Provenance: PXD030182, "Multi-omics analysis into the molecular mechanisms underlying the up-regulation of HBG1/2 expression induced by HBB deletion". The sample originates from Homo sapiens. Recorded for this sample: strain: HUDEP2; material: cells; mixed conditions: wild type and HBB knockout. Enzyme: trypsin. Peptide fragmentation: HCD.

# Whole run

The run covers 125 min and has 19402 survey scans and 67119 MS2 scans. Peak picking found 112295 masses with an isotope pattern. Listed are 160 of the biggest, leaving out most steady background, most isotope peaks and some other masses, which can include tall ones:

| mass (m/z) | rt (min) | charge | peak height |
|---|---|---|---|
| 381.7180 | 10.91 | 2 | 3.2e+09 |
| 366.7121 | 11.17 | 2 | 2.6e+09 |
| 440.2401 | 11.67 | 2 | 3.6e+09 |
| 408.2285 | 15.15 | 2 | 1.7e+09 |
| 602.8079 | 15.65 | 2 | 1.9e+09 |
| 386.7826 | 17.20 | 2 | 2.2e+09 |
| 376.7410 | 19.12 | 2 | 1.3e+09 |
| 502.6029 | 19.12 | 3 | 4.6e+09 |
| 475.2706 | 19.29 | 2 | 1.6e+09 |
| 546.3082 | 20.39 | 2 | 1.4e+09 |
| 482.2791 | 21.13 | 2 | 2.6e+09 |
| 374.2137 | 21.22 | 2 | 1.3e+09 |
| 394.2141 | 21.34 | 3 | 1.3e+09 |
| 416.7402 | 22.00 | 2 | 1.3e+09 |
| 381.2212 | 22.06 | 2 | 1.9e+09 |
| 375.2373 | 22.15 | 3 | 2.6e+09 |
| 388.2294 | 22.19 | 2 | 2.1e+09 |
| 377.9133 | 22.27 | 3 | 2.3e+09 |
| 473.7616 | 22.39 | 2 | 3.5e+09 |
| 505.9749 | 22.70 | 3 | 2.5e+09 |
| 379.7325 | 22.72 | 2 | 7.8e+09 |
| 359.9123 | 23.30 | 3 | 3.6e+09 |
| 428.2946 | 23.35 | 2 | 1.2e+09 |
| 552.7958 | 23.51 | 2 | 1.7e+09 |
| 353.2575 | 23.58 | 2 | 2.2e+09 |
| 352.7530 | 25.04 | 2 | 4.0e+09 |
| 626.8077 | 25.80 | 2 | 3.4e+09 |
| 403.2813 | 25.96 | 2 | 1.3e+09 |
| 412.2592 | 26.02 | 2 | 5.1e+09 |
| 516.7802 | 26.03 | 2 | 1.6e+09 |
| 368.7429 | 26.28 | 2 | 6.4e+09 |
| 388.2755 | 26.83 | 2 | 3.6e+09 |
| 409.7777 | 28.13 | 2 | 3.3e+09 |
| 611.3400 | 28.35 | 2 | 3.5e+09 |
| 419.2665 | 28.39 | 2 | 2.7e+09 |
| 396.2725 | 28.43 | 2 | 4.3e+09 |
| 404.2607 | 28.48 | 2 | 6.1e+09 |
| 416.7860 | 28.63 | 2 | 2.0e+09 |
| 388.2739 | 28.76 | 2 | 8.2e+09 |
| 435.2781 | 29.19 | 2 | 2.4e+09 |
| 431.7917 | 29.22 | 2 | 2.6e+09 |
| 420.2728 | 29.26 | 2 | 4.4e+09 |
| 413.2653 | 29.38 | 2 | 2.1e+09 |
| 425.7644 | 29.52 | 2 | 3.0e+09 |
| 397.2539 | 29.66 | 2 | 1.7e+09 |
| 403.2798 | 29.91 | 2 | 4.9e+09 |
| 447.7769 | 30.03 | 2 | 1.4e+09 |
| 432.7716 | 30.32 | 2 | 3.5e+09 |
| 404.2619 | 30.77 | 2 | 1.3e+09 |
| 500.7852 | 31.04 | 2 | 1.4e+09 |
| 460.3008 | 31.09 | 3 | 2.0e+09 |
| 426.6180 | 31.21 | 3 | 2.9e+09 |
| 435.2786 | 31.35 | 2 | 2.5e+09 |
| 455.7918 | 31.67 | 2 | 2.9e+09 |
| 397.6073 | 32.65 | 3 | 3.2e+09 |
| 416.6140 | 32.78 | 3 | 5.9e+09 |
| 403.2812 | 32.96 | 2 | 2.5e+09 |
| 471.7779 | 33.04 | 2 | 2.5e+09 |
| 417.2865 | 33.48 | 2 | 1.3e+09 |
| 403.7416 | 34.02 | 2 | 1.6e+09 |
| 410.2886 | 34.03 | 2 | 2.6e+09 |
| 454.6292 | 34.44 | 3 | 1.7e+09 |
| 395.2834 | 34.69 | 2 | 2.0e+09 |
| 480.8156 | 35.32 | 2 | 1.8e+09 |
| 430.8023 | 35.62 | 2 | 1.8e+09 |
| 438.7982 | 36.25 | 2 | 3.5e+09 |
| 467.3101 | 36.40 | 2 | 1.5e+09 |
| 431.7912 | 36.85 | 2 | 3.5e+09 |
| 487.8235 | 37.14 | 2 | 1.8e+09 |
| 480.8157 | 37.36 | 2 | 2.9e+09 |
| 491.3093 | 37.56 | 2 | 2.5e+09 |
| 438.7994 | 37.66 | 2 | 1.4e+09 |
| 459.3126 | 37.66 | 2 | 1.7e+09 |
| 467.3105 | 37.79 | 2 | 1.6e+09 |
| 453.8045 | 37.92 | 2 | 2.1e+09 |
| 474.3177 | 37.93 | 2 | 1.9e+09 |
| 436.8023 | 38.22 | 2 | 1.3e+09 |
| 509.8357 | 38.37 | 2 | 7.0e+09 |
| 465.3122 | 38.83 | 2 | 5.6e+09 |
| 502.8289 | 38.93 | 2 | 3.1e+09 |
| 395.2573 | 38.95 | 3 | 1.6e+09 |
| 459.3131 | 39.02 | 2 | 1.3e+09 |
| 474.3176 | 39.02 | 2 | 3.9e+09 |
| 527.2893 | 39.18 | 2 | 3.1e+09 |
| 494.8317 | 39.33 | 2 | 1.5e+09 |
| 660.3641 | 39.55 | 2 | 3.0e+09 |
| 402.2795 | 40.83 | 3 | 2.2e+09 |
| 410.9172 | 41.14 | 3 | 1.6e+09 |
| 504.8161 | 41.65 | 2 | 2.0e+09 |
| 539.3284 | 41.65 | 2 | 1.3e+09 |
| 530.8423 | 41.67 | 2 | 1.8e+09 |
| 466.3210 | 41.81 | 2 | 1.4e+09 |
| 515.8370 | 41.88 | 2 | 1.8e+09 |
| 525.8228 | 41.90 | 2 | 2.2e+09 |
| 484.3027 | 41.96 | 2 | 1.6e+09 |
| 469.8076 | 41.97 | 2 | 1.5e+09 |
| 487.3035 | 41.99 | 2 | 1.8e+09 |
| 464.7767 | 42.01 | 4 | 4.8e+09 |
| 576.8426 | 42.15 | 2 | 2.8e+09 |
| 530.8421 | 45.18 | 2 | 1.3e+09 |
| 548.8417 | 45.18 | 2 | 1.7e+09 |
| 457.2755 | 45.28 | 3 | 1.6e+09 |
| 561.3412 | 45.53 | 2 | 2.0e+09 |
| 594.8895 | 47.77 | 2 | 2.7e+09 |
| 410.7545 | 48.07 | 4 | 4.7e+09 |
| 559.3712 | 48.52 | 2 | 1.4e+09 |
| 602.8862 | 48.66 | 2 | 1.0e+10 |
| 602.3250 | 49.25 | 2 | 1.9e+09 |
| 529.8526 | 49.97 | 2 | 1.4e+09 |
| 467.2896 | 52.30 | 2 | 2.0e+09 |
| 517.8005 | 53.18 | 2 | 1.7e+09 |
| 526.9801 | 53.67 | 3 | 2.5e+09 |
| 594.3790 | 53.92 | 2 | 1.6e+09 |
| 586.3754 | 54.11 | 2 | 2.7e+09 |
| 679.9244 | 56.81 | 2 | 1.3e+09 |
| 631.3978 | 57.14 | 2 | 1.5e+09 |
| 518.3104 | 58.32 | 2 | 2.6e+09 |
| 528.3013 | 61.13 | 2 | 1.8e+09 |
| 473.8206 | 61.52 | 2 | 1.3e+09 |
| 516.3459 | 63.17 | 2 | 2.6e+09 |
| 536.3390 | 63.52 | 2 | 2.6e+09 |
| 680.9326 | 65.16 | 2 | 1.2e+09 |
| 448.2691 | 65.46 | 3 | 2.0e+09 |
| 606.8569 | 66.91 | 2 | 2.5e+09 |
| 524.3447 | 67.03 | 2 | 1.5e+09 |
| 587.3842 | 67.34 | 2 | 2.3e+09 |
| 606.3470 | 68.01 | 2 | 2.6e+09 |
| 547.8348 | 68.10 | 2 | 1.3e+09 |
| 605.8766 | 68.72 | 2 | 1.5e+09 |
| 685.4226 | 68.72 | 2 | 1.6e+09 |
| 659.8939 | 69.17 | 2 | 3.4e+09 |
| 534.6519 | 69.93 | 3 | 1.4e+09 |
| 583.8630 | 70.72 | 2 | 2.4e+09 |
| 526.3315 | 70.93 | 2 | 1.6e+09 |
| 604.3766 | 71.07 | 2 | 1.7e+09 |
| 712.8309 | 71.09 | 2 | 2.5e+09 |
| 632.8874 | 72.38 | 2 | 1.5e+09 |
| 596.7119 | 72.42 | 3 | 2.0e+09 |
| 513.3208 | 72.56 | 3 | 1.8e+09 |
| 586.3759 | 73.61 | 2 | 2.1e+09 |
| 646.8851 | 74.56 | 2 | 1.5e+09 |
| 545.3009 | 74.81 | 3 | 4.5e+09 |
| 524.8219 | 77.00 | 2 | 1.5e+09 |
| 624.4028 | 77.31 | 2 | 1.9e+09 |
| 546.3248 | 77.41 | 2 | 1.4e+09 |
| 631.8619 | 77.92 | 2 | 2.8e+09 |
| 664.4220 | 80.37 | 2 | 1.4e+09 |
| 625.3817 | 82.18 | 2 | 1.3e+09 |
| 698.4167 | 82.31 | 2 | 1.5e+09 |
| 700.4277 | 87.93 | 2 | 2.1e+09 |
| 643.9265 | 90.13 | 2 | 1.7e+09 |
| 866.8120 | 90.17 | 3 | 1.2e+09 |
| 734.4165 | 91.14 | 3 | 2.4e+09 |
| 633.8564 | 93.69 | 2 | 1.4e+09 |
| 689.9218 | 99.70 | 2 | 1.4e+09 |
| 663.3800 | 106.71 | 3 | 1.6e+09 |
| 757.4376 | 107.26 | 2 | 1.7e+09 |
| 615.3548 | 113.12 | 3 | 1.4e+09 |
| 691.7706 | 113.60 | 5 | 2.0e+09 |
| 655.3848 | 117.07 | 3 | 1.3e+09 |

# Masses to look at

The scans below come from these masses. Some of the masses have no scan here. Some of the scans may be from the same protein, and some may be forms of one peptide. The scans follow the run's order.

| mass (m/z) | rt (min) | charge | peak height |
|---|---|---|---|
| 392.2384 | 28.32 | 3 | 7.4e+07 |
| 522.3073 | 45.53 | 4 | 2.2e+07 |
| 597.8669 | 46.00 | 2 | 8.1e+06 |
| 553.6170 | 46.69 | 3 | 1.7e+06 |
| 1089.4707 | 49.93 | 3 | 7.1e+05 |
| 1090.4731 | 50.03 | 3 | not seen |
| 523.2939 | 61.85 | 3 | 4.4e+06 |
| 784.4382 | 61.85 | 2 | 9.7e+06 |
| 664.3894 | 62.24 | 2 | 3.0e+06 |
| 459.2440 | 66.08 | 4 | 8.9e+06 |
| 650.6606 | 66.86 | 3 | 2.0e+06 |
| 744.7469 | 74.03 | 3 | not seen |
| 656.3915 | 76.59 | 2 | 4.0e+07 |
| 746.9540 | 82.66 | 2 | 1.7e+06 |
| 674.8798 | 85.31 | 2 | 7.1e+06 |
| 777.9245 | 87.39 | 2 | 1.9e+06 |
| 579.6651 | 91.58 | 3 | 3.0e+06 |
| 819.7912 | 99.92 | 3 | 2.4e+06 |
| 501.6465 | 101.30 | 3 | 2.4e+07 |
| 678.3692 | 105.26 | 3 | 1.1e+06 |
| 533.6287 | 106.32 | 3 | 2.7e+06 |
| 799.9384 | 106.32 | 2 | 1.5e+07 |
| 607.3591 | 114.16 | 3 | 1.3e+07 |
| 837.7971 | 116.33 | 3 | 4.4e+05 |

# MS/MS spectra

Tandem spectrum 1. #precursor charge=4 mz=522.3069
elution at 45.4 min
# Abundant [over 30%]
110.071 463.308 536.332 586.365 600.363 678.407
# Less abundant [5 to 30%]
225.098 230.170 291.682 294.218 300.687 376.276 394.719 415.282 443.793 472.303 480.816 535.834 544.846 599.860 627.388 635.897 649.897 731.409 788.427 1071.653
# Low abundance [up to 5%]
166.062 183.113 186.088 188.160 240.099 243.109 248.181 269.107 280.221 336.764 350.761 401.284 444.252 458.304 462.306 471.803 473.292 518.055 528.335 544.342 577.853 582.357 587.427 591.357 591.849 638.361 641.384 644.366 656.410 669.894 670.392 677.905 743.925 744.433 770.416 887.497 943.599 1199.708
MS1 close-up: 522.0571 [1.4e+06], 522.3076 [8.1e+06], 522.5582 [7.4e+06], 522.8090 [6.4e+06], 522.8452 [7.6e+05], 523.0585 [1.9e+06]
Ion assignments:
376.276,y1 +K(tmt)
463.308,y2 +S
600.363,y3 +H
300.687,y3(2+)
731.409,y4 +M
788.427,y5 +G
394.719,y5(2+)
887.497,y6 +V
444.252,y6(2+)
587.427,b1 +(tmt)-K(tmt)
294.218,b1(2+)
350.761,b2(2+) +L
415.282,b3(2+) +E
443.793,b4(2+) +G
943.599,b5 +G
472.303,b5(2+)
1071.653,b6 +Q
536.332,b6(2+)
1199.708,b7 +Q
649.897,b8(2+) +V
678.407,b9(2+) +G
743.925,b10(2+) +M
582.357,y3-H2O
291.682,y3-H2O(2+)
770.416,y5-H2O
591.357,b7-H2O(2+)
591.849,b7-NH3(2+)
641.384,b8-NH3(2+)
669.894,b9-NH3(2+)
518.055,precursor-NH3(4+)
186.088,int(GQ)
225.098,int(HS)
243.109,int(GGQ)
269.107,int(MH)
110.071,imm H
230.170,cleaved tag
670.392,b9-NH3(2+)+i
744.433,b10(2+)+i
Best match: (tmt)-K(tmt)LEGGQQVGMHSK(tmt) (very strong)
From: Serine/threonine-protein kinase Nek9 (NEK9, Q8TD19)

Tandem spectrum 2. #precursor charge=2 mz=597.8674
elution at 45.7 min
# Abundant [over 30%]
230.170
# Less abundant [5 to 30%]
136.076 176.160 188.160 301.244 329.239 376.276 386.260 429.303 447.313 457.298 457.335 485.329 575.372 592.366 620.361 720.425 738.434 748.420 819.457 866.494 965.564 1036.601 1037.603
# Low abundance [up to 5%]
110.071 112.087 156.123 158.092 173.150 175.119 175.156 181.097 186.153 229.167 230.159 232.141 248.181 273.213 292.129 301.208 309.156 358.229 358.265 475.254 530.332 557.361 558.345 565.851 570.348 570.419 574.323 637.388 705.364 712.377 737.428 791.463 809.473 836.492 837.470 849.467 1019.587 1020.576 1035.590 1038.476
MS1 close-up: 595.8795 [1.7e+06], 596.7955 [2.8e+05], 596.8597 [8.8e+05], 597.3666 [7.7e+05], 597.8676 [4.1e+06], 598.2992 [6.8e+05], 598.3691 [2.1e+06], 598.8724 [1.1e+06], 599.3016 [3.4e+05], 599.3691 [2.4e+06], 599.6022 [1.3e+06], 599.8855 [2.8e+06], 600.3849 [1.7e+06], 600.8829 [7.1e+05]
Ion assignments:
376.276,y1 +K(tmt)
447.313,y2 +A
575.372,y3 +Q
738.434,y4 +Y
809.473,y5 +A
866.494,y6 +G
329.239,b1 +(tmt)-V
386.260,b2 +G
457.298,b3 +A
620.361,b4 +Y
748.420,b5 +Q
819.457,b6 +A
557.361,y3-H2O
558.345,y3-NH3
720.425,y4-H2O
849.467,y6-NH3
301.244,a1
358.265,a2
429.303,a3
592.366,a4
791.463,a6
292.129,int(YQ)
136.076,imm Y
230.170,cleaved tag
Best match: (tmt)-VGAYQAK(tmt) (very strong)
From: Nucleolar protein 9 (NOP9, Q86U38)

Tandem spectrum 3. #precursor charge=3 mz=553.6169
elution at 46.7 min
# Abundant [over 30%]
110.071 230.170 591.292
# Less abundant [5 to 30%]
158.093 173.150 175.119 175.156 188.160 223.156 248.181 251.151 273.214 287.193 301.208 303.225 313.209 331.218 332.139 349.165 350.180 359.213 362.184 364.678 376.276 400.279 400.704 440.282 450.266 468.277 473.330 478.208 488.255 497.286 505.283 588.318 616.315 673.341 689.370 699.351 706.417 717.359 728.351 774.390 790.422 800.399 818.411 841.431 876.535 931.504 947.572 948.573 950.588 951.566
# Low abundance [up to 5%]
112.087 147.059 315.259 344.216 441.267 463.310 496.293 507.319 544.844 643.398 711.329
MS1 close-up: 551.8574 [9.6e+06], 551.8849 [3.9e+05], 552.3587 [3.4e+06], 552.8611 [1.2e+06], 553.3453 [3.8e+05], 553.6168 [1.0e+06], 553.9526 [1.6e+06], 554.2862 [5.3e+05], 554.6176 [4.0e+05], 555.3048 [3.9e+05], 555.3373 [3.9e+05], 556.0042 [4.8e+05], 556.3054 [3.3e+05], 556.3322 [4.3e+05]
Ion assignments:
175.119,y1 +R
349.165,y2 +C[+71.0371]
478.208,y3 +E
591.292,y4 +L
728.351,y5 +H
364.678,y5(2+)
841.431,y6 +L
359.213,b1 +[+229.1629]-E
488.255,b2 +E
616.315,b3 +Q
717.359,b4 +T
818.411,b5 +T
158.093,y1-NH3
332.139,y2-NH3
711.329,y5-NH3
699.351,b4-H2O
800.399,b5-H2O
331.218,a1
588.318,a3
689.370,a4
223.156,int(LH-CO)
251.151,int(LH)
110.071,imm H
112.087,imm R-NH3
230.170,cleaved tag
Best match: [+229.1629]-EEQTTLHLEC[+71.0371]R (strong)
From: Ectopic P granules protein 5 homolog (EPG5, Q9HCE0)

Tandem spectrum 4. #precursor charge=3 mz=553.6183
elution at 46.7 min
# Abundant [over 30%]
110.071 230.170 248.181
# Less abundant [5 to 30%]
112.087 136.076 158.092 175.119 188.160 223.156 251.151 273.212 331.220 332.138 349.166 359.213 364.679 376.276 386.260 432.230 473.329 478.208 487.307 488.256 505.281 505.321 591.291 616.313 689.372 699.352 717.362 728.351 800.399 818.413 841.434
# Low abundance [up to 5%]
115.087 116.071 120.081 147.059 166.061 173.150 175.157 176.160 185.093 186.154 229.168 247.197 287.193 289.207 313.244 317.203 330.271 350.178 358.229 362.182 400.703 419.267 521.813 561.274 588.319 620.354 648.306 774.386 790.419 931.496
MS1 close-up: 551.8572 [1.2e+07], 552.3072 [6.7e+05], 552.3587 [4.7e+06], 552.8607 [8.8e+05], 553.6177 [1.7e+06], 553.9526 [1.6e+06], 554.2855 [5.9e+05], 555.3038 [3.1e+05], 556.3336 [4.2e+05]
Same precursor as scan 3 and at about the same time. Shared peaks include that scan's b5, y1, y2, y3, y4, y5, y5(2+) and y6.
Ion assignments:
175.119,y1 +R
349.166,y2 +C[+71.0371]
478.208,y3 +E
591.291,y4 +L
728.351,y5 +H
364.679,y5(2+)
841.434,y6 +L
359.213,b1 +[+229.1629]-E
488.256,b2 +E
616.313,b3 +Q
717.362,b4 +T
818.413,b5 +T
931.496,b6 +L
158.092,y1-NH3
332.138,y2-NH3
699.352,b4-H2O
800.399,b5-H2O
331.220,a1
588.319,a3
790.419,a5
223.156,int(LH-CO)
251.151,int(LH)
110.071,imm H
112.087,imm R-NH3
230.170,cleaved tag
Best match: [+229.1629]-EEQTTLHLEC[+71.0371]R (strong)
From: Ectopic P granules protein 5 homolog (EPG5, Q9HCE0)

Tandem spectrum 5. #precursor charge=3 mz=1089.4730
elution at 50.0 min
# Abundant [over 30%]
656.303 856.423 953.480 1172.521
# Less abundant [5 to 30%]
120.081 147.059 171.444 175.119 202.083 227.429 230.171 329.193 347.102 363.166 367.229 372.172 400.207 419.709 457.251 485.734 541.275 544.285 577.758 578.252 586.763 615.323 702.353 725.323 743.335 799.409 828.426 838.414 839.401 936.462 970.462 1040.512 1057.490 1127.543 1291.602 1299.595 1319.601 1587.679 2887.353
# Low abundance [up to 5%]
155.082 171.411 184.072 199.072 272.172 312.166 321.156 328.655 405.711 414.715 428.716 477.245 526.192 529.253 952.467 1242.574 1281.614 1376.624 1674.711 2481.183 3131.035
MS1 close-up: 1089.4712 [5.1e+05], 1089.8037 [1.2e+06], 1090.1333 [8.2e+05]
Ion assignments:
175.119,y1 +R
272.172,y2 +P
329.193,y3 +G
457.251,y4 +Q
544.285,y5 +S
615.323,y6 +A
702.353,y7 +S
799.409,y8 +P
400.207,y8(2+)
953.480,y10 +PG
477.245,y10(2+)
1040.512,y11 +S
1127.543,y12 +S
1242.574,y13 +D
1299.595,y14 +G
1587.679,y17 +GGC[+71.0371]
1674.711,y18 +S
367.229,b1 +[+229.1629]-H
541.275,b2 +C[+71.0371]
656.303,b3 +D
328.655,b3(2+)
743.335,b4 +S
372.172,b4(2+)
856.423,b5 +I
428.716,b5(2+)
970.462,b6 +N
485.734,b6(2+)
1057.490,b7 +S
529.253,b7(2+)
1172.521,b8 +D
586.763,b8(2+)
1319.601,b9 +F
1376.624,b10 +G
312.166,y3-NH3
839.401,y9-NH3
936.462,y10-NH3
725.323,b4-H2O
363.166,b4-H2O(2+)
838.414,b5-H2O
419.709,b5-H2O(2+)
577.758,b8-H2O(2+)
578.252,b8-NH3(2+)
828.426,a5
1291.602,a9
155.082,int(PG)
184.072,int(NS-H2O)
202.083,int(NS)
347.102,int(C[+71.0371]GD)
120.081,imm F
230.171,cleaved tag
Best match: [+229.1629]-HC[+71.0371]DSINSDFGSESGGC[+71.0371]GDSSPGPSASQGPR (strong)
From: Serine/threonine-protein kinase Nek9 (NEK9, Q8TD19)

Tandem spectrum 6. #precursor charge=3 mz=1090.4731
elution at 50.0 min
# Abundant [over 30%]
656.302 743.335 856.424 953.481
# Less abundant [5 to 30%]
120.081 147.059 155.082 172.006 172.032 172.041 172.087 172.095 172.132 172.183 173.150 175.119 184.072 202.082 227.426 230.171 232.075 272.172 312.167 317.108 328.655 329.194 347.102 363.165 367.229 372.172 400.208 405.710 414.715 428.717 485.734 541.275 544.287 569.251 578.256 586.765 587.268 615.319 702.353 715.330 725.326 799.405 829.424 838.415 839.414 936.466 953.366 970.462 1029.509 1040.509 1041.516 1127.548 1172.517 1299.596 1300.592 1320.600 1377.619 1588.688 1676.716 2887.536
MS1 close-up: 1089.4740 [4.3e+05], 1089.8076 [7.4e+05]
Ion assignments:
175.119,y1 +R
272.172,y2 +P
329.194,y3 +G
544.287,y5 +SQ
615.319,y6 +A
702.353,y7 +S
799.405,y8 +P
400.208,y8(2+)
953.481,y10 +PG
1040.509,y11 +S
1127.548,y12 +S
1299.596,y14 +GD
367.229,b1 +[+229.1629]-H
541.275,b2 +C[+71.0371]
656.302,b3 +D
328.655,b3(2+)
743.335,b4 +S
372.172,b4(2+)
856.424,b5 +I
428.717,b5(2+)
970.462,b6 +N
485.734,b6(2+)
1172.517,b8 +SD
586.765,b8(2+)
312.167,y3-NH3
725.326,b4-H2O
363.165,b4-H2O(2+)
838.415,b5-H2O
578.256,b8-NH3(2+)
155.082,int(PG)
184.072,int(NS-H2O)
202.082,int(NS)
232.075,int(GC[+71.0371])
317.108,int(NSD)
347.102,int(C[+71.0371]GD)
120.081,imm F
230.171,cleaved tag
587.268,b8(2+)+i
839.414,b5-H2O+i
1041.516,y11+i
1300.592,y14+i
Best match: [+229.1629]-HC[+71.0371]DSINSDFGSESGGC[+71.0371]GDSSPGPSASQGPR selected as M+3 (strong)
From: Serine/threonine-protein kinase Nek9 (NEK9, Q8TD19)

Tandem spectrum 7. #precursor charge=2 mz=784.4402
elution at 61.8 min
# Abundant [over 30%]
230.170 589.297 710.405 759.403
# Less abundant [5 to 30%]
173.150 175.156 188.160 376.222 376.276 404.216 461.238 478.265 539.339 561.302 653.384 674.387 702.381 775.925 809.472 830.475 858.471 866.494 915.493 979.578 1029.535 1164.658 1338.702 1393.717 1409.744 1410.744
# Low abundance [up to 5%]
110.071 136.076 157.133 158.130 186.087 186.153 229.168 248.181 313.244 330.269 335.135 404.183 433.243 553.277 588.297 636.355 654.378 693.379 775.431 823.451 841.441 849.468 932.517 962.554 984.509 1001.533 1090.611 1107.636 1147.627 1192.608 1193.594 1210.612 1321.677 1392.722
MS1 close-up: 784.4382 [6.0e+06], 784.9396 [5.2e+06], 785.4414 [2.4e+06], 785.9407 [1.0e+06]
Ion assignments:
376.276,y1 +K[+229.1629]
539.339,y2 +Y
653.384,y3 +N
710.405,y4 +G
809.472,y5 +V
866.494,y6 +G
979.578,y7 +L
1107.636,y8 +Q
1164.658,y9 +G
404.216,b1 +[+229.1629]-C[+71.0371]
461.238,b2 +G
589.297,b3 +Q
702.381,b4 +L
759.403,b5 +G
858.471,b6 +V
915.493,b7 +G
1029.535,b8 +N
1192.608,b9 +Y
636.355,y3-NH3
693.379,y4-NH3
849.468,y6-NH3
962.554,y7-NH3
1090.611,y8-NH3
1147.627,y9-NH3
841.441,b6-NH3
376.222,a1
433.243,a2
561.302,a3
674.387,a4
830.475,a6
775.431,precursor-H2O(2+)
775.925,precursor-NH3(2+)
186.087,int(GQ)
335.135,int(GNY)
136.076,imm Y
230.170,cleaved tag
Best match: [+229.1629]-C[+71.0371]GQLGVGNYK[+229.1629] (strong)
From: Serine/threonine-protein kinase Nek9 (NEK9, Q8TD19)

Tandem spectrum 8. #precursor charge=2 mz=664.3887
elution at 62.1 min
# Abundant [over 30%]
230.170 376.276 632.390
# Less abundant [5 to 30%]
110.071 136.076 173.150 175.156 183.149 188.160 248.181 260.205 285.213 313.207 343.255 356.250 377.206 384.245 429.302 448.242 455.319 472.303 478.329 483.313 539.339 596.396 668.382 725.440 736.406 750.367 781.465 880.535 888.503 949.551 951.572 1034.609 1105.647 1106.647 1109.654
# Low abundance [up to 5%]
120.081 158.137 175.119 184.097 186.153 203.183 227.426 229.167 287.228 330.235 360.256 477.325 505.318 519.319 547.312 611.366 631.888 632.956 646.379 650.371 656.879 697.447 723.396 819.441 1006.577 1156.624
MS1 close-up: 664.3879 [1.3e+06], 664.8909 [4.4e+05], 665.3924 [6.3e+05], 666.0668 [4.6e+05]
Ion assignments:
376.276,y1 +K(tmt)
539.339,y2 +Y
668.382,y3 +E
781.465,y4 +I
880.535,y5 +V
951.572,y6 +A
377.206,b1 +(tmt)-M(ox)
448.242,b2 +A
547.312,b3 +V
650.371,y3-H2O
384.245,b2-CH4SO
483.313,b3-CH4SO
596.396,b4-CH4SO
725.440,b5-CH4SO
888.503,b6-CH4SO
519.319,a3
632.390,precursor-CH4SO(2+)
136.076,imm Y
230.170,cleaved tag
Best match: (tmt)-M(ox)AVIEYK(tmt) (very strong)
From: Large ribosomal subunit protein bL17m (MRPL17, Q9NRX2)

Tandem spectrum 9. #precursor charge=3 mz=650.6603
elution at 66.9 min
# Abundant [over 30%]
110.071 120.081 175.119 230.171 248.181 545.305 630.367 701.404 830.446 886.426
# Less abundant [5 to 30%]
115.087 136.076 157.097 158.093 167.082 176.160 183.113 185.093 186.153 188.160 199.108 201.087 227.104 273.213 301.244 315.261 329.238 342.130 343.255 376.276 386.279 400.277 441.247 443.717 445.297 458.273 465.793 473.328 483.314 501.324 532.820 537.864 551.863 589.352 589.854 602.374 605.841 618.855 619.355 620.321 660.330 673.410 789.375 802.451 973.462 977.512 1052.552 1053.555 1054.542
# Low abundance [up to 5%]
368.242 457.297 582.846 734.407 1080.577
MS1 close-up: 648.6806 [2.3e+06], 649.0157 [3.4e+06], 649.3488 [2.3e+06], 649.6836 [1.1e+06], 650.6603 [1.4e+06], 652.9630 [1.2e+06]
Ion assignments:
175.119,y1 +R
458.273,y4 +PSV
545.305,y5 +S
660.330,y6 +D
789.375,y7 +E
886.426,y8 +P
443.717,y8(2+)
973.462,y9 +S
329.238,b1 +(tmt)-V
400.277,b2 +A
501.324,b3 +T
630.367,b4 +E
701.404,b5 +A
830.446,b6 +E
977.512,b7 +F
158.093,y1-NH3
441.247,y4-NH3
483.314,b3-H2O
301.244,a1
473.328,a3
602.374,a4
673.410,a5
802.451,a6
157.097,int(SP-CO)
167.082,int(SP-H2O)
185.093,int(SP)
199.108,int(PE-CO)
201.087,int(EA)
227.104,int(PE)
342.130,int(PED)
120.081,imm F
230.171,cleaved tag
Best match: (tmt)-VATEAEFSPEDSPSVR (very strong)
From: Phosphoinositide 3-kinase adapter protein 1 (PIK3AP1, Q6ZUJ8)

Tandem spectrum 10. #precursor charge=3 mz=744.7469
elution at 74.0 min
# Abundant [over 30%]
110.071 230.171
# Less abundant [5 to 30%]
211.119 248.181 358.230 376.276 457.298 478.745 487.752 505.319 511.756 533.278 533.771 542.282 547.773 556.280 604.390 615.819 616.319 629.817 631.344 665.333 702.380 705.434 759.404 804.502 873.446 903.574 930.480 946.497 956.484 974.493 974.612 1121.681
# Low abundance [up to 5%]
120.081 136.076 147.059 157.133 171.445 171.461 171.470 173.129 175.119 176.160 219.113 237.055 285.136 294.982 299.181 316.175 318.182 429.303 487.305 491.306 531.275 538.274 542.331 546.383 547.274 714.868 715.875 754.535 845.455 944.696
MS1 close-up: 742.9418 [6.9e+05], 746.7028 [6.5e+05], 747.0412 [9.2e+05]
Ion assignments:
376.276,y1 +K[+229.1629]
505.319,y2 +E
604.390,y3 +V
705.434,y4 +T
804.502,y5 +V
903.574,y6 +V
974.612,y7 +A
1121.681,y8 +F
358.230,b1 +[+229.1629]-Q
457.298,b2 +V
631.344,b3 +C[+71.0371]
702.380,b4 +A
759.404,b5 +G
873.446,b6 +N
974.493,b7 +T
556.280,b8(2+) +H
629.817,b9(2+) +F
665.333,b10(2+) +A
714.868,b11(2+) +V
487.305,y2-H2O
956.484,b7-H2O
547.274,b8-H2O(2+)
429.303,a2
845.455,a6
946.497,a7
219.113,int(FA)
285.136,int(HF)
318.182,int(FAV)
110.071,imm H
120.081,imm F
230.171,cleaved tag
547.773,b8-H2O(2+)+i
Best match: [+229.1629]-QVC[+71.0371]AGNTHFAVVTVEK[+229.1629] (strong)
From: Serine/threonine-protein kinase Nek9 (NEK9, Q8TD19)

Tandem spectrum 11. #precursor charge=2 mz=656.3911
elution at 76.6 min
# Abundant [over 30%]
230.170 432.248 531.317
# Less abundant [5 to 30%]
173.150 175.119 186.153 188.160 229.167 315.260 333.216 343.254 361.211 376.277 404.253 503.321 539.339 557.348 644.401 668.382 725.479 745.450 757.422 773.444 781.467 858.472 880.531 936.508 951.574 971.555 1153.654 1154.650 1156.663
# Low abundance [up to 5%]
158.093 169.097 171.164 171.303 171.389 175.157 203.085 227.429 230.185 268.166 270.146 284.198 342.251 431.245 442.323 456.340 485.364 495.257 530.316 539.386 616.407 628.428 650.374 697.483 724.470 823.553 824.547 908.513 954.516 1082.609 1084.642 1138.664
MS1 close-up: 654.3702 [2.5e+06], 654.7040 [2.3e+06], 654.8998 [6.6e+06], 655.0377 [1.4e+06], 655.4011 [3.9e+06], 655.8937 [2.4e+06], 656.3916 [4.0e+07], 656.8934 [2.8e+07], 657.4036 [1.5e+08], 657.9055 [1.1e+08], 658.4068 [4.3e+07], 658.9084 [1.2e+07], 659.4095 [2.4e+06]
Relative to scan 8, the neutral mass is about 16.00 Da lighter. Shared peaks include that scan's y1, y2, y3, y4, y5 and y6. Moved by the same mass: scan 8's b1 to 361.211, b2 to 432.248, b3 to 531.317.
Ion assignments:
376.277,y1 +K(tmt)
539.339,y2 +Y
668.382,y3 +E
781.467,y4 +I
880.531,y5 +V
951.574,y6 +A
361.211,b1 +(tmt)-M
432.248,b2 +A
531.317,b3 +V
644.401,b4 +I
773.444,b5 +E
936.508,b6 +Y
650.374,y3-H2O
333.216,a1
404.253,a2
503.321,a3
616.407,a4
745.450,a5
908.513,a6
284.198,int(AVI)
230.170,cleaved tag
Best match: (tmt)-MAVIEYK(tmt) (very strong)
From: Large ribosomal subunit protein bL17m (MRPL17, Q9NRX2)

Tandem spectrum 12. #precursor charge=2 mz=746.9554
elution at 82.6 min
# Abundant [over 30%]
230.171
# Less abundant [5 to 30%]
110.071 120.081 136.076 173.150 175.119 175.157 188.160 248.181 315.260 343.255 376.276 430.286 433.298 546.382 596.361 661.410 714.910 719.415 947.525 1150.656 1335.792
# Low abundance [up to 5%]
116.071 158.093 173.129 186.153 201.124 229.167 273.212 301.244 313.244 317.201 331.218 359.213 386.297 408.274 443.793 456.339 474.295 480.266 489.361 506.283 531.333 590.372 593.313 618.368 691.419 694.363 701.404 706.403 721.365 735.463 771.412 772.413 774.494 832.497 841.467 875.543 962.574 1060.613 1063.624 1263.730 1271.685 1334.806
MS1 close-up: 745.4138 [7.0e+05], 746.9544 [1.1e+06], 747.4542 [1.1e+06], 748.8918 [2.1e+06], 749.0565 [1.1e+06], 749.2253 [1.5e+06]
Ion assignments:
376.276,y1 +K(tmt)
433.298,y2 +G
546.382,y3 +L
661.410,y4 +D
774.494,y5 +L
875.543,y6 +T
962.574,y7 +S
1063.624,y8 +T
1150.656,y9 +S
343.255,b1 +(tmt)-I
430.286,b2 +S
531.333,b3 +T
618.368,b4 +S
719.415,b5 +T
832.497,b6 +L
947.525,b7 +D
1060.613,b8 +L
701.404,b5-H2O
315.260,a1
590.372,a4
691.419,a5
230.171,cleaved tag
Best match: (tmt)-ISTSTLDLGK(tmt) (very strong)
From: Ubiquinone biosynthesis protein COQ4 homolog, mitochondrial (COQ4, Q9Y3A0)

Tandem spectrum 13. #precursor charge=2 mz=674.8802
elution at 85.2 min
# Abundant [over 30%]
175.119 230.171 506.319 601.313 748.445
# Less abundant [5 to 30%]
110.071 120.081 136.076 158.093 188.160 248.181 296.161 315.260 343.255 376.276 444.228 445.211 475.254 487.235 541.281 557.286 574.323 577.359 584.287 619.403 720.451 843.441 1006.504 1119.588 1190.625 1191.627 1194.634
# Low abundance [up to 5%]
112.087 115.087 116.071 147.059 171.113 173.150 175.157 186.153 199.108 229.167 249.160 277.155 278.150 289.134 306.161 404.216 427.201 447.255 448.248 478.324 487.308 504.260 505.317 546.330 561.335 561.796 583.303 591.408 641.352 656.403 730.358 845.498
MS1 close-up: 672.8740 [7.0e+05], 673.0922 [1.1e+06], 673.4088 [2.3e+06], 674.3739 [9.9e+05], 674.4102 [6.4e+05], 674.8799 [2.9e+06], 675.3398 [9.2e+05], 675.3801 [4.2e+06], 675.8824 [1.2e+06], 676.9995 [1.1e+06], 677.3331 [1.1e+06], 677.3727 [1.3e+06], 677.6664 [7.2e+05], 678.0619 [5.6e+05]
Ion assignments:
175.119,y1 +R
306.161,y2 +M
504.260,y4 +PT
601.313,y5 +P
730.358,y6 +E
843.441,y7 +L
1006.504,y8 +Y
343.255,b1 +(tmt)-I
506.319,b2 +Y
619.403,b3 +L
748.445,b4 +E
845.498,b5 +P
158.093,y1-NH3
289.134,y2-NH3
487.235,y4-NH3
583.303,y5-H2O
584.287,y5-NH3
315.260,a1
478.324,a2
591.408,a3
720.451,a4
171.113,int(PT-CO)
199.108,int(PT)
249.160,int(YL-CO)
277.155,int(YL)
278.150,int(PPT-H2O)
296.161,int(PPT)
427.201,int(PPTM)
112.087,imm R-NH3
136.076,imm Y
230.171,cleaved tag
Best match: (tmt)-IYLEPPTMR (very strong)
From: Golgi phosphoprotein 3-like (GOLPH3L, Q9H4A5)

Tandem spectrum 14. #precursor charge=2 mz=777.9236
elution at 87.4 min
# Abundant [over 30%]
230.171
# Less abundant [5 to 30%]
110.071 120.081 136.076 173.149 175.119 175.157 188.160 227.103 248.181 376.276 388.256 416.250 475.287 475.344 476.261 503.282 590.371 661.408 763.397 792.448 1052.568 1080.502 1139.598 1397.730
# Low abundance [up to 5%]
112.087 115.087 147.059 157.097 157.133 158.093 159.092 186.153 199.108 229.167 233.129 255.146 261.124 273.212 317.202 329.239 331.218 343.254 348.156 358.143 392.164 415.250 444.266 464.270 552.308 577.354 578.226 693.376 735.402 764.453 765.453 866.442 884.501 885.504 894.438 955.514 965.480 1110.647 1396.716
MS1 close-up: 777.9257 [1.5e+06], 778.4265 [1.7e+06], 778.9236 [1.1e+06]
Ion assignments:
376.276,y1 +K(tmt)
475.344,y2 +V
590.371,y3 +D
661.408,y4 +A
792.448,y5 +M
955.514,y6 +Y
1052.568,y7 +P
1139.598,y8 +S
416.250,b1 +(tmt)-W
503.282,b2 +S
763.397,b4 +PY
894.438,b5 +M
965.480,b6 +A
1080.502,b7 +D
388.256,a1
475.287,a2
735.402,a4
866.442,a5
348.156,int(SPY)
392.164,int(PYM)
578.226,int(PYMAD)
136.076,imm Y
159.092,imm W
230.171,cleaved tag
Best match: (tmt)-WSPYMADVK(tmt) (very strong)
From: Ectopic P granules protein 5 homolog (EPG5, Q9HCE0)

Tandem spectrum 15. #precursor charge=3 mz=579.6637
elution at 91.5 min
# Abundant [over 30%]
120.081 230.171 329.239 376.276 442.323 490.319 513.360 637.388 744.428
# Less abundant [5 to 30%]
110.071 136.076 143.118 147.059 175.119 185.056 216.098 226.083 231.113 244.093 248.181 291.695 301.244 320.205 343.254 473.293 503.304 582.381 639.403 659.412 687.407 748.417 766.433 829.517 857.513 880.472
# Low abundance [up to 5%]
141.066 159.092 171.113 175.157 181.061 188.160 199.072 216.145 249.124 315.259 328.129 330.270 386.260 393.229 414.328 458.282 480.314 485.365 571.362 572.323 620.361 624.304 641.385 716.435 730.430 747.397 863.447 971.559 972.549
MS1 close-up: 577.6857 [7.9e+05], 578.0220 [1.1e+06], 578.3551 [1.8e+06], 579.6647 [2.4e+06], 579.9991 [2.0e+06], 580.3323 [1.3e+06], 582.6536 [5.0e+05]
Ion assignments:
376.276,y1 +K[+229.1629]
490.319,y2 +N
637.388,y3 +F
766.433,y4 +E
880.472,y5 +N
329.239,b1 +[+229.1629]-V
442.323,b2 +L
513.360,b3 +A
687.407,b4 +C[+71.0371]
744.428,b5 +G
857.513,b6 +L
971.559,b7 +N
473.293,y2-NH3
620.361,y3-NH3
748.417,y4-H2O
863.447,y5-NH3
301.244,a1
414.328,a2
485.365,a3
659.412,a4
716.435,a5
829.517,a6
143.118,int(GL-CO)
171.113,int(GL)
216.098,int(NE-CO)
226.083,int(NE-H2O)
244.093,int(NE)
120.081,imm F
230.171,cleaved tag
Best match: [+229.1629]-VLAC[+71.0371]GLNEFNK[+229.1629] (strong)
From: Serine/threonine-protein kinase Nek9 (NEK9, Q8TD19)

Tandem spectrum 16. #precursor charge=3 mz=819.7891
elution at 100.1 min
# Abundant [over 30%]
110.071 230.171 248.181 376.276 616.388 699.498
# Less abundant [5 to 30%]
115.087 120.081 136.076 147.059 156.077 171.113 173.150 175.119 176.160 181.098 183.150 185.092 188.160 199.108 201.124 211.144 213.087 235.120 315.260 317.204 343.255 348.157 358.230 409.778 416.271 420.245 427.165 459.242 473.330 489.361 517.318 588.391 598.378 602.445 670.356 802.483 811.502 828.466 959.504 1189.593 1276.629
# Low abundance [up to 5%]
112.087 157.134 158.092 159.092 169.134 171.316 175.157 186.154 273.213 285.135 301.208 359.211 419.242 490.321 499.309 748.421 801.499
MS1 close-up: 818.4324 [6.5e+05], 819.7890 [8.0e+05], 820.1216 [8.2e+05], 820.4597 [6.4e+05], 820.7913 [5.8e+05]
Ion assignments:
376.276,y1 +K(tmt)
489.361,y2 +L
602.445,y3 +L
699.498,y4 +P
317.204,b1 +(tmt)-S
416.271,b2 +V
517.318,b3 +T
616.388,b4 +V
828.466,b6 +PD
959.504,b7 +M
1189.593,b9 +TE
1276.629,b10 +S
499.309,b3-H2O
598.378,b4-H2O
588.391,a4
171.113,int(PT-CO)
181.098,int(PT-H2O)
183.150,int(PL-CO)
185.092,int(SP)
199.108,int(PT)
201.124,int(VT)
211.144,int(PL)
213.087,int(PD)
235.120,int(HP)
285.135,int(FH)
110.071,imm H
120.081,imm F
230.171,cleaved tag
Best match: (tmt)-SVTVPDMTESPTFHPLLK(tmt) (very strong)
From: Ectopic P granules protein 5 homolog (EPG5, Q9HCE0)

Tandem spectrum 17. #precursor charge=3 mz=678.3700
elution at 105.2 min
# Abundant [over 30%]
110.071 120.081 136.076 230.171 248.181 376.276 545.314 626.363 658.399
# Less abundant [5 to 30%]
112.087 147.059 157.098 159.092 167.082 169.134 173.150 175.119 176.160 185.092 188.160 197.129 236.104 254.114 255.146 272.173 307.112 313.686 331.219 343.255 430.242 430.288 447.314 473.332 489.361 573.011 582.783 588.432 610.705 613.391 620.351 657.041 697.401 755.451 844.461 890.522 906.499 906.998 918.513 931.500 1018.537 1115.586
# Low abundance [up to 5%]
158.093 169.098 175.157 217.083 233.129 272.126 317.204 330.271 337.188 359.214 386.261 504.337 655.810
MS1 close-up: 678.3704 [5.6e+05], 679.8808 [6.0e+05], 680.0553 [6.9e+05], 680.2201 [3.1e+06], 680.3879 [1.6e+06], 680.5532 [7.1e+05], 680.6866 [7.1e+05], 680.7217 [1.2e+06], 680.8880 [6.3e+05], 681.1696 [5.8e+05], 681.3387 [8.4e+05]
Ion assignments:
175.119,y1 +R
272.173,y2 +P
430.242,y4 +SA
626.363,y6 +PV
313.686,y6(2+)
697.401,y7 +A
844.461,y8 +F
931.500,y9 +S
1018.537,y10 +S
1115.586,y11 +P
317.204,b1 +(tmt)-S
430.288,b2 +L
545.314,b3 +D
658.399,b4 +L
755.451,b5 +P
918.513,b6 +Y
158.093,y1-NH3
255.146,y2-NH3
890.522,a6
157.098,int(PS-CO)
167.082,int(PS-H2O)
169.098,int(AP)
169.134,int(PV-CO)
185.092,int(PS)
197.129,int(PV)
254.114,int(PSS-H2O)
272.126,int(PSS)
112.087,imm R-NH3
120.081,imm F
136.076,imm Y
230.171,cleaved tag
Best match: (tmt)-SLDLPYPSSFAPVSAPR (very strong)
From: E3 SUMO-protein ligase EGR2 (EGR2, P11161)

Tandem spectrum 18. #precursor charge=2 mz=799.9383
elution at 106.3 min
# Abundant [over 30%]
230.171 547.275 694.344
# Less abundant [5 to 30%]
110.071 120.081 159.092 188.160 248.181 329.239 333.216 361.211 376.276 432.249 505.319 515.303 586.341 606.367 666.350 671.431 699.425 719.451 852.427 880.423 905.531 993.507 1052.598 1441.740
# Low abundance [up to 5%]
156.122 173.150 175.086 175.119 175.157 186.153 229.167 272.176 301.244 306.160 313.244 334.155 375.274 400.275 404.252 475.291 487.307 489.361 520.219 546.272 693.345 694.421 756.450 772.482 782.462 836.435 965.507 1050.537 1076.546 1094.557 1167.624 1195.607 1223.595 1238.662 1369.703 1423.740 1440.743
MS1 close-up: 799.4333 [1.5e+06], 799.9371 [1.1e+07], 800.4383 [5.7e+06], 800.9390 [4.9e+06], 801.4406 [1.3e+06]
Ion assignments:
376.276,y1 +K(tmt)
505.319,y2 +E
606.367,y3 +T
719.451,y4 +L
905.531,y5 +W
1052.598,y6 +F
1167.624,y7 +D
1238.662,y8 +A
361.211,b1 +(tmt)-M
432.249,b2 +A
547.275,b3 +D
694.344,b4 +F
880.423,b5 +W
993.507,b6 +L
1094.557,b7 +T
1223.595,b8 +E
487.307,y2-H2O
1076.546,b7-H2O
333.216,a1
404.252,a2
666.350,a4
852.427,a5
965.507,a6
1195.607,a8
306.160,int(FW-CO)
334.155,int(FW)
520.219,int(ADFW)
120.081,imm F
159.092,imm W
230.171,cleaved tag
Best match: (tmt)-MADFWLTEK(tmt) (very strong)
From: Large ribosomal subunit protein bL17m (MRPL17, Q9NRX2)

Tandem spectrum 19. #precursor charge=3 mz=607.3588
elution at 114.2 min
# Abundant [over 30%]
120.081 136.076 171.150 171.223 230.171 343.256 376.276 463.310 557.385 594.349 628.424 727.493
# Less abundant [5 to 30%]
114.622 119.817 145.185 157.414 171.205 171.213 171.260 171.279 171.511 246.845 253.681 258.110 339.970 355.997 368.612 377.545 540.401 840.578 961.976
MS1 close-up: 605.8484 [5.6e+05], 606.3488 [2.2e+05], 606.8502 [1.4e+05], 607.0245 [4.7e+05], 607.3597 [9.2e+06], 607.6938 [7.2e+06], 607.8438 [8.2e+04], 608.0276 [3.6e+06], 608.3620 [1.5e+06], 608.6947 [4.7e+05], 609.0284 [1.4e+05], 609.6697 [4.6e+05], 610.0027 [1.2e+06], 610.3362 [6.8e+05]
Ion assignments:
376.276,y1 +K(tmt)
463.310,y2 +S
594.349,y3 +M
343.256,b1 +(tmt)-I
557.385,b3 +TL
628.424,b4 +A
727.493,b5 +V
840.578,b6 +L
258.110,int(EQ)
230.171,cleaved tag
Best match: (tmt)-ITLAVLEQEMSK(tmt) (very strong)
From: Ectopic P granules protein 5 homolog (EPG5, Q9HCE0)

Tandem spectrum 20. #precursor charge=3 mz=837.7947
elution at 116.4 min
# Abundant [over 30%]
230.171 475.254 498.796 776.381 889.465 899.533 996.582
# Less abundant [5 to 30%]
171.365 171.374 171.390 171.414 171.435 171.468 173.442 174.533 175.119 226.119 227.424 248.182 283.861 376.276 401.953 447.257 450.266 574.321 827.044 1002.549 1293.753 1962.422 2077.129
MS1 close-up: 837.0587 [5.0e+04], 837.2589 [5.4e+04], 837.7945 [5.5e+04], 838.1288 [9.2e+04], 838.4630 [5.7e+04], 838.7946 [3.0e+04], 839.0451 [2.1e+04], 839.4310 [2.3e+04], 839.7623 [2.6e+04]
Ion assignments:
175.119,y1 +R
899.533,y8
450.266,y8(2+)
996.582,y9 +P
498.796,y9(2+)
1293.753,y12 +PSL
475.254,b2 +(tmt)-NM
574.321,b3 +V
776.381,b5 +SD
889.465,b6 +L
1002.549,b7 +L
447.257,a2
226.119,int(PQ)
230.171,cleaved tag
Best match: (tmt)-NMVSDLLTDPSLPPQVISSLR (strong)
From: cGMP-inhibited 3',5'-cyclic phosphodiesterase 3B (PDE3B, Q13370)

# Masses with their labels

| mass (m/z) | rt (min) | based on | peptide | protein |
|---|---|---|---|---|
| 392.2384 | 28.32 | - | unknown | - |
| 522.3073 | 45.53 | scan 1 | (tmt)-K(tmt)LEGGQQVGMHSK(tmt) | NEK9 |
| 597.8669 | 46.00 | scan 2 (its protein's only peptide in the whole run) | (tmt)-VGAYQAK(tmt) | NOP9 (rests on one peptide) |
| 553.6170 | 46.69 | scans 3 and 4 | [+229.1629]-EEQTTLHLEC[+71.0371]R | EPG5 |
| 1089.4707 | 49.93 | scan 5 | [+229.1629]-HC[+71.0371]DSINSDFGSESGGC[+71.0371]GDSSPGPSASQGPR | NEK9 |
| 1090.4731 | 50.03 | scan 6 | [+229.1629]-HC[+71.0371]DSINSDFGSESGGC[+71.0371]GDSSPGPSASQGPR selected as M+3 | NEK9 |
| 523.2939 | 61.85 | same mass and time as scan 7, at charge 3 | [+229.1629]-C[+71.0371]GQLGVGNYK[+229.1629] | NEK9 |
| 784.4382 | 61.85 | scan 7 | [+229.1629]-C[+71.0371]GQLGVGNYK[+229.1629] | NEK9 |
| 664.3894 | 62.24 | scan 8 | (tmt)-M(ox)AVIEYK(tmt) | MRPL17 |
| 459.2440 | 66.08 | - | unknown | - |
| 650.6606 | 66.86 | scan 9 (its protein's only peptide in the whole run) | (tmt)-VATEAEFSPEDSPSVR | PIK3AP1 (rests on one peptide) |
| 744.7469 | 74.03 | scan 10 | [+229.1629]-QVC[+71.0371]AGNTHFAVVTVEK[+229.1629] | NEK9 |
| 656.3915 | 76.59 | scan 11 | (tmt)-MAVIEYK(tmt) | MRPL17 |
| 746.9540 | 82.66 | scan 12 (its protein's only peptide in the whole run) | (tmt)-ISTSTLDLGK(tmt) | COQ4 (rests on one peptide) |
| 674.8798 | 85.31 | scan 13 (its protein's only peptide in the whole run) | (tmt)-IYLEPPTMR | GOLPH3L (rests on one peptide) |
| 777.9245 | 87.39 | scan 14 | (tmt)-WSPYMADVK(tmt) | EPG5 |
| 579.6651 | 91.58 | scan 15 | [+229.1629]-VLAC[+71.0371]GLNEFNK[+229.1629] | NEK9 |
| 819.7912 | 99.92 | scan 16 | (tmt)-SVTVPDMTESPTFHPLLK(tmt) | EPG5 |
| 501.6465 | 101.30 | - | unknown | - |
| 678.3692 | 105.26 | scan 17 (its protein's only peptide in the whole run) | (tmt)-SLDLPYPSSFAPVSAPR | EGR2 (rests on one peptide) |
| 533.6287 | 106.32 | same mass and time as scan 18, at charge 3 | (tmt)-MADFWLTEK(tmt) | MRPL17 |
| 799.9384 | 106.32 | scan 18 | (tmt)-MADFWLTEK(tmt) | MRPL17 |
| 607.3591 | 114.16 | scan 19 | (tmt)-ITLAVLEQEMSK(tmt) | EPG5 |
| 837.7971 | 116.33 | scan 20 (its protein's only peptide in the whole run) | (tmt)-NMVSDLLTDPSLPPQVISSLR | PDE3B (rests on one peptide) |

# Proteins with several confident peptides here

- Scans 1, 5, 6, 7, 10 and 15: 5 peptides of Serine/threonine-protein kinase Nek9 (NEK9, Q8TD19). These scans cover residues 10-39, 373-388, 553-563, 626-635 and 933-945 of its 979 residues.
- Scans 3, 4, 14, 16 and 19: 4 peptides of Ectopic P granules protein 5 homolog (EPG5, Q9HCE0). These scans cover residues 994-1011, 1577-1587, 1920-1928 and 2233-2244 of its 2579 residues.
- Scans 8, 11 and 18: 2 peptides of Large ribosomal subunit protein bL17m (MRPL17, Q9NRX2). These scans cover residues 75-83 and 120-126 of its 175 residues.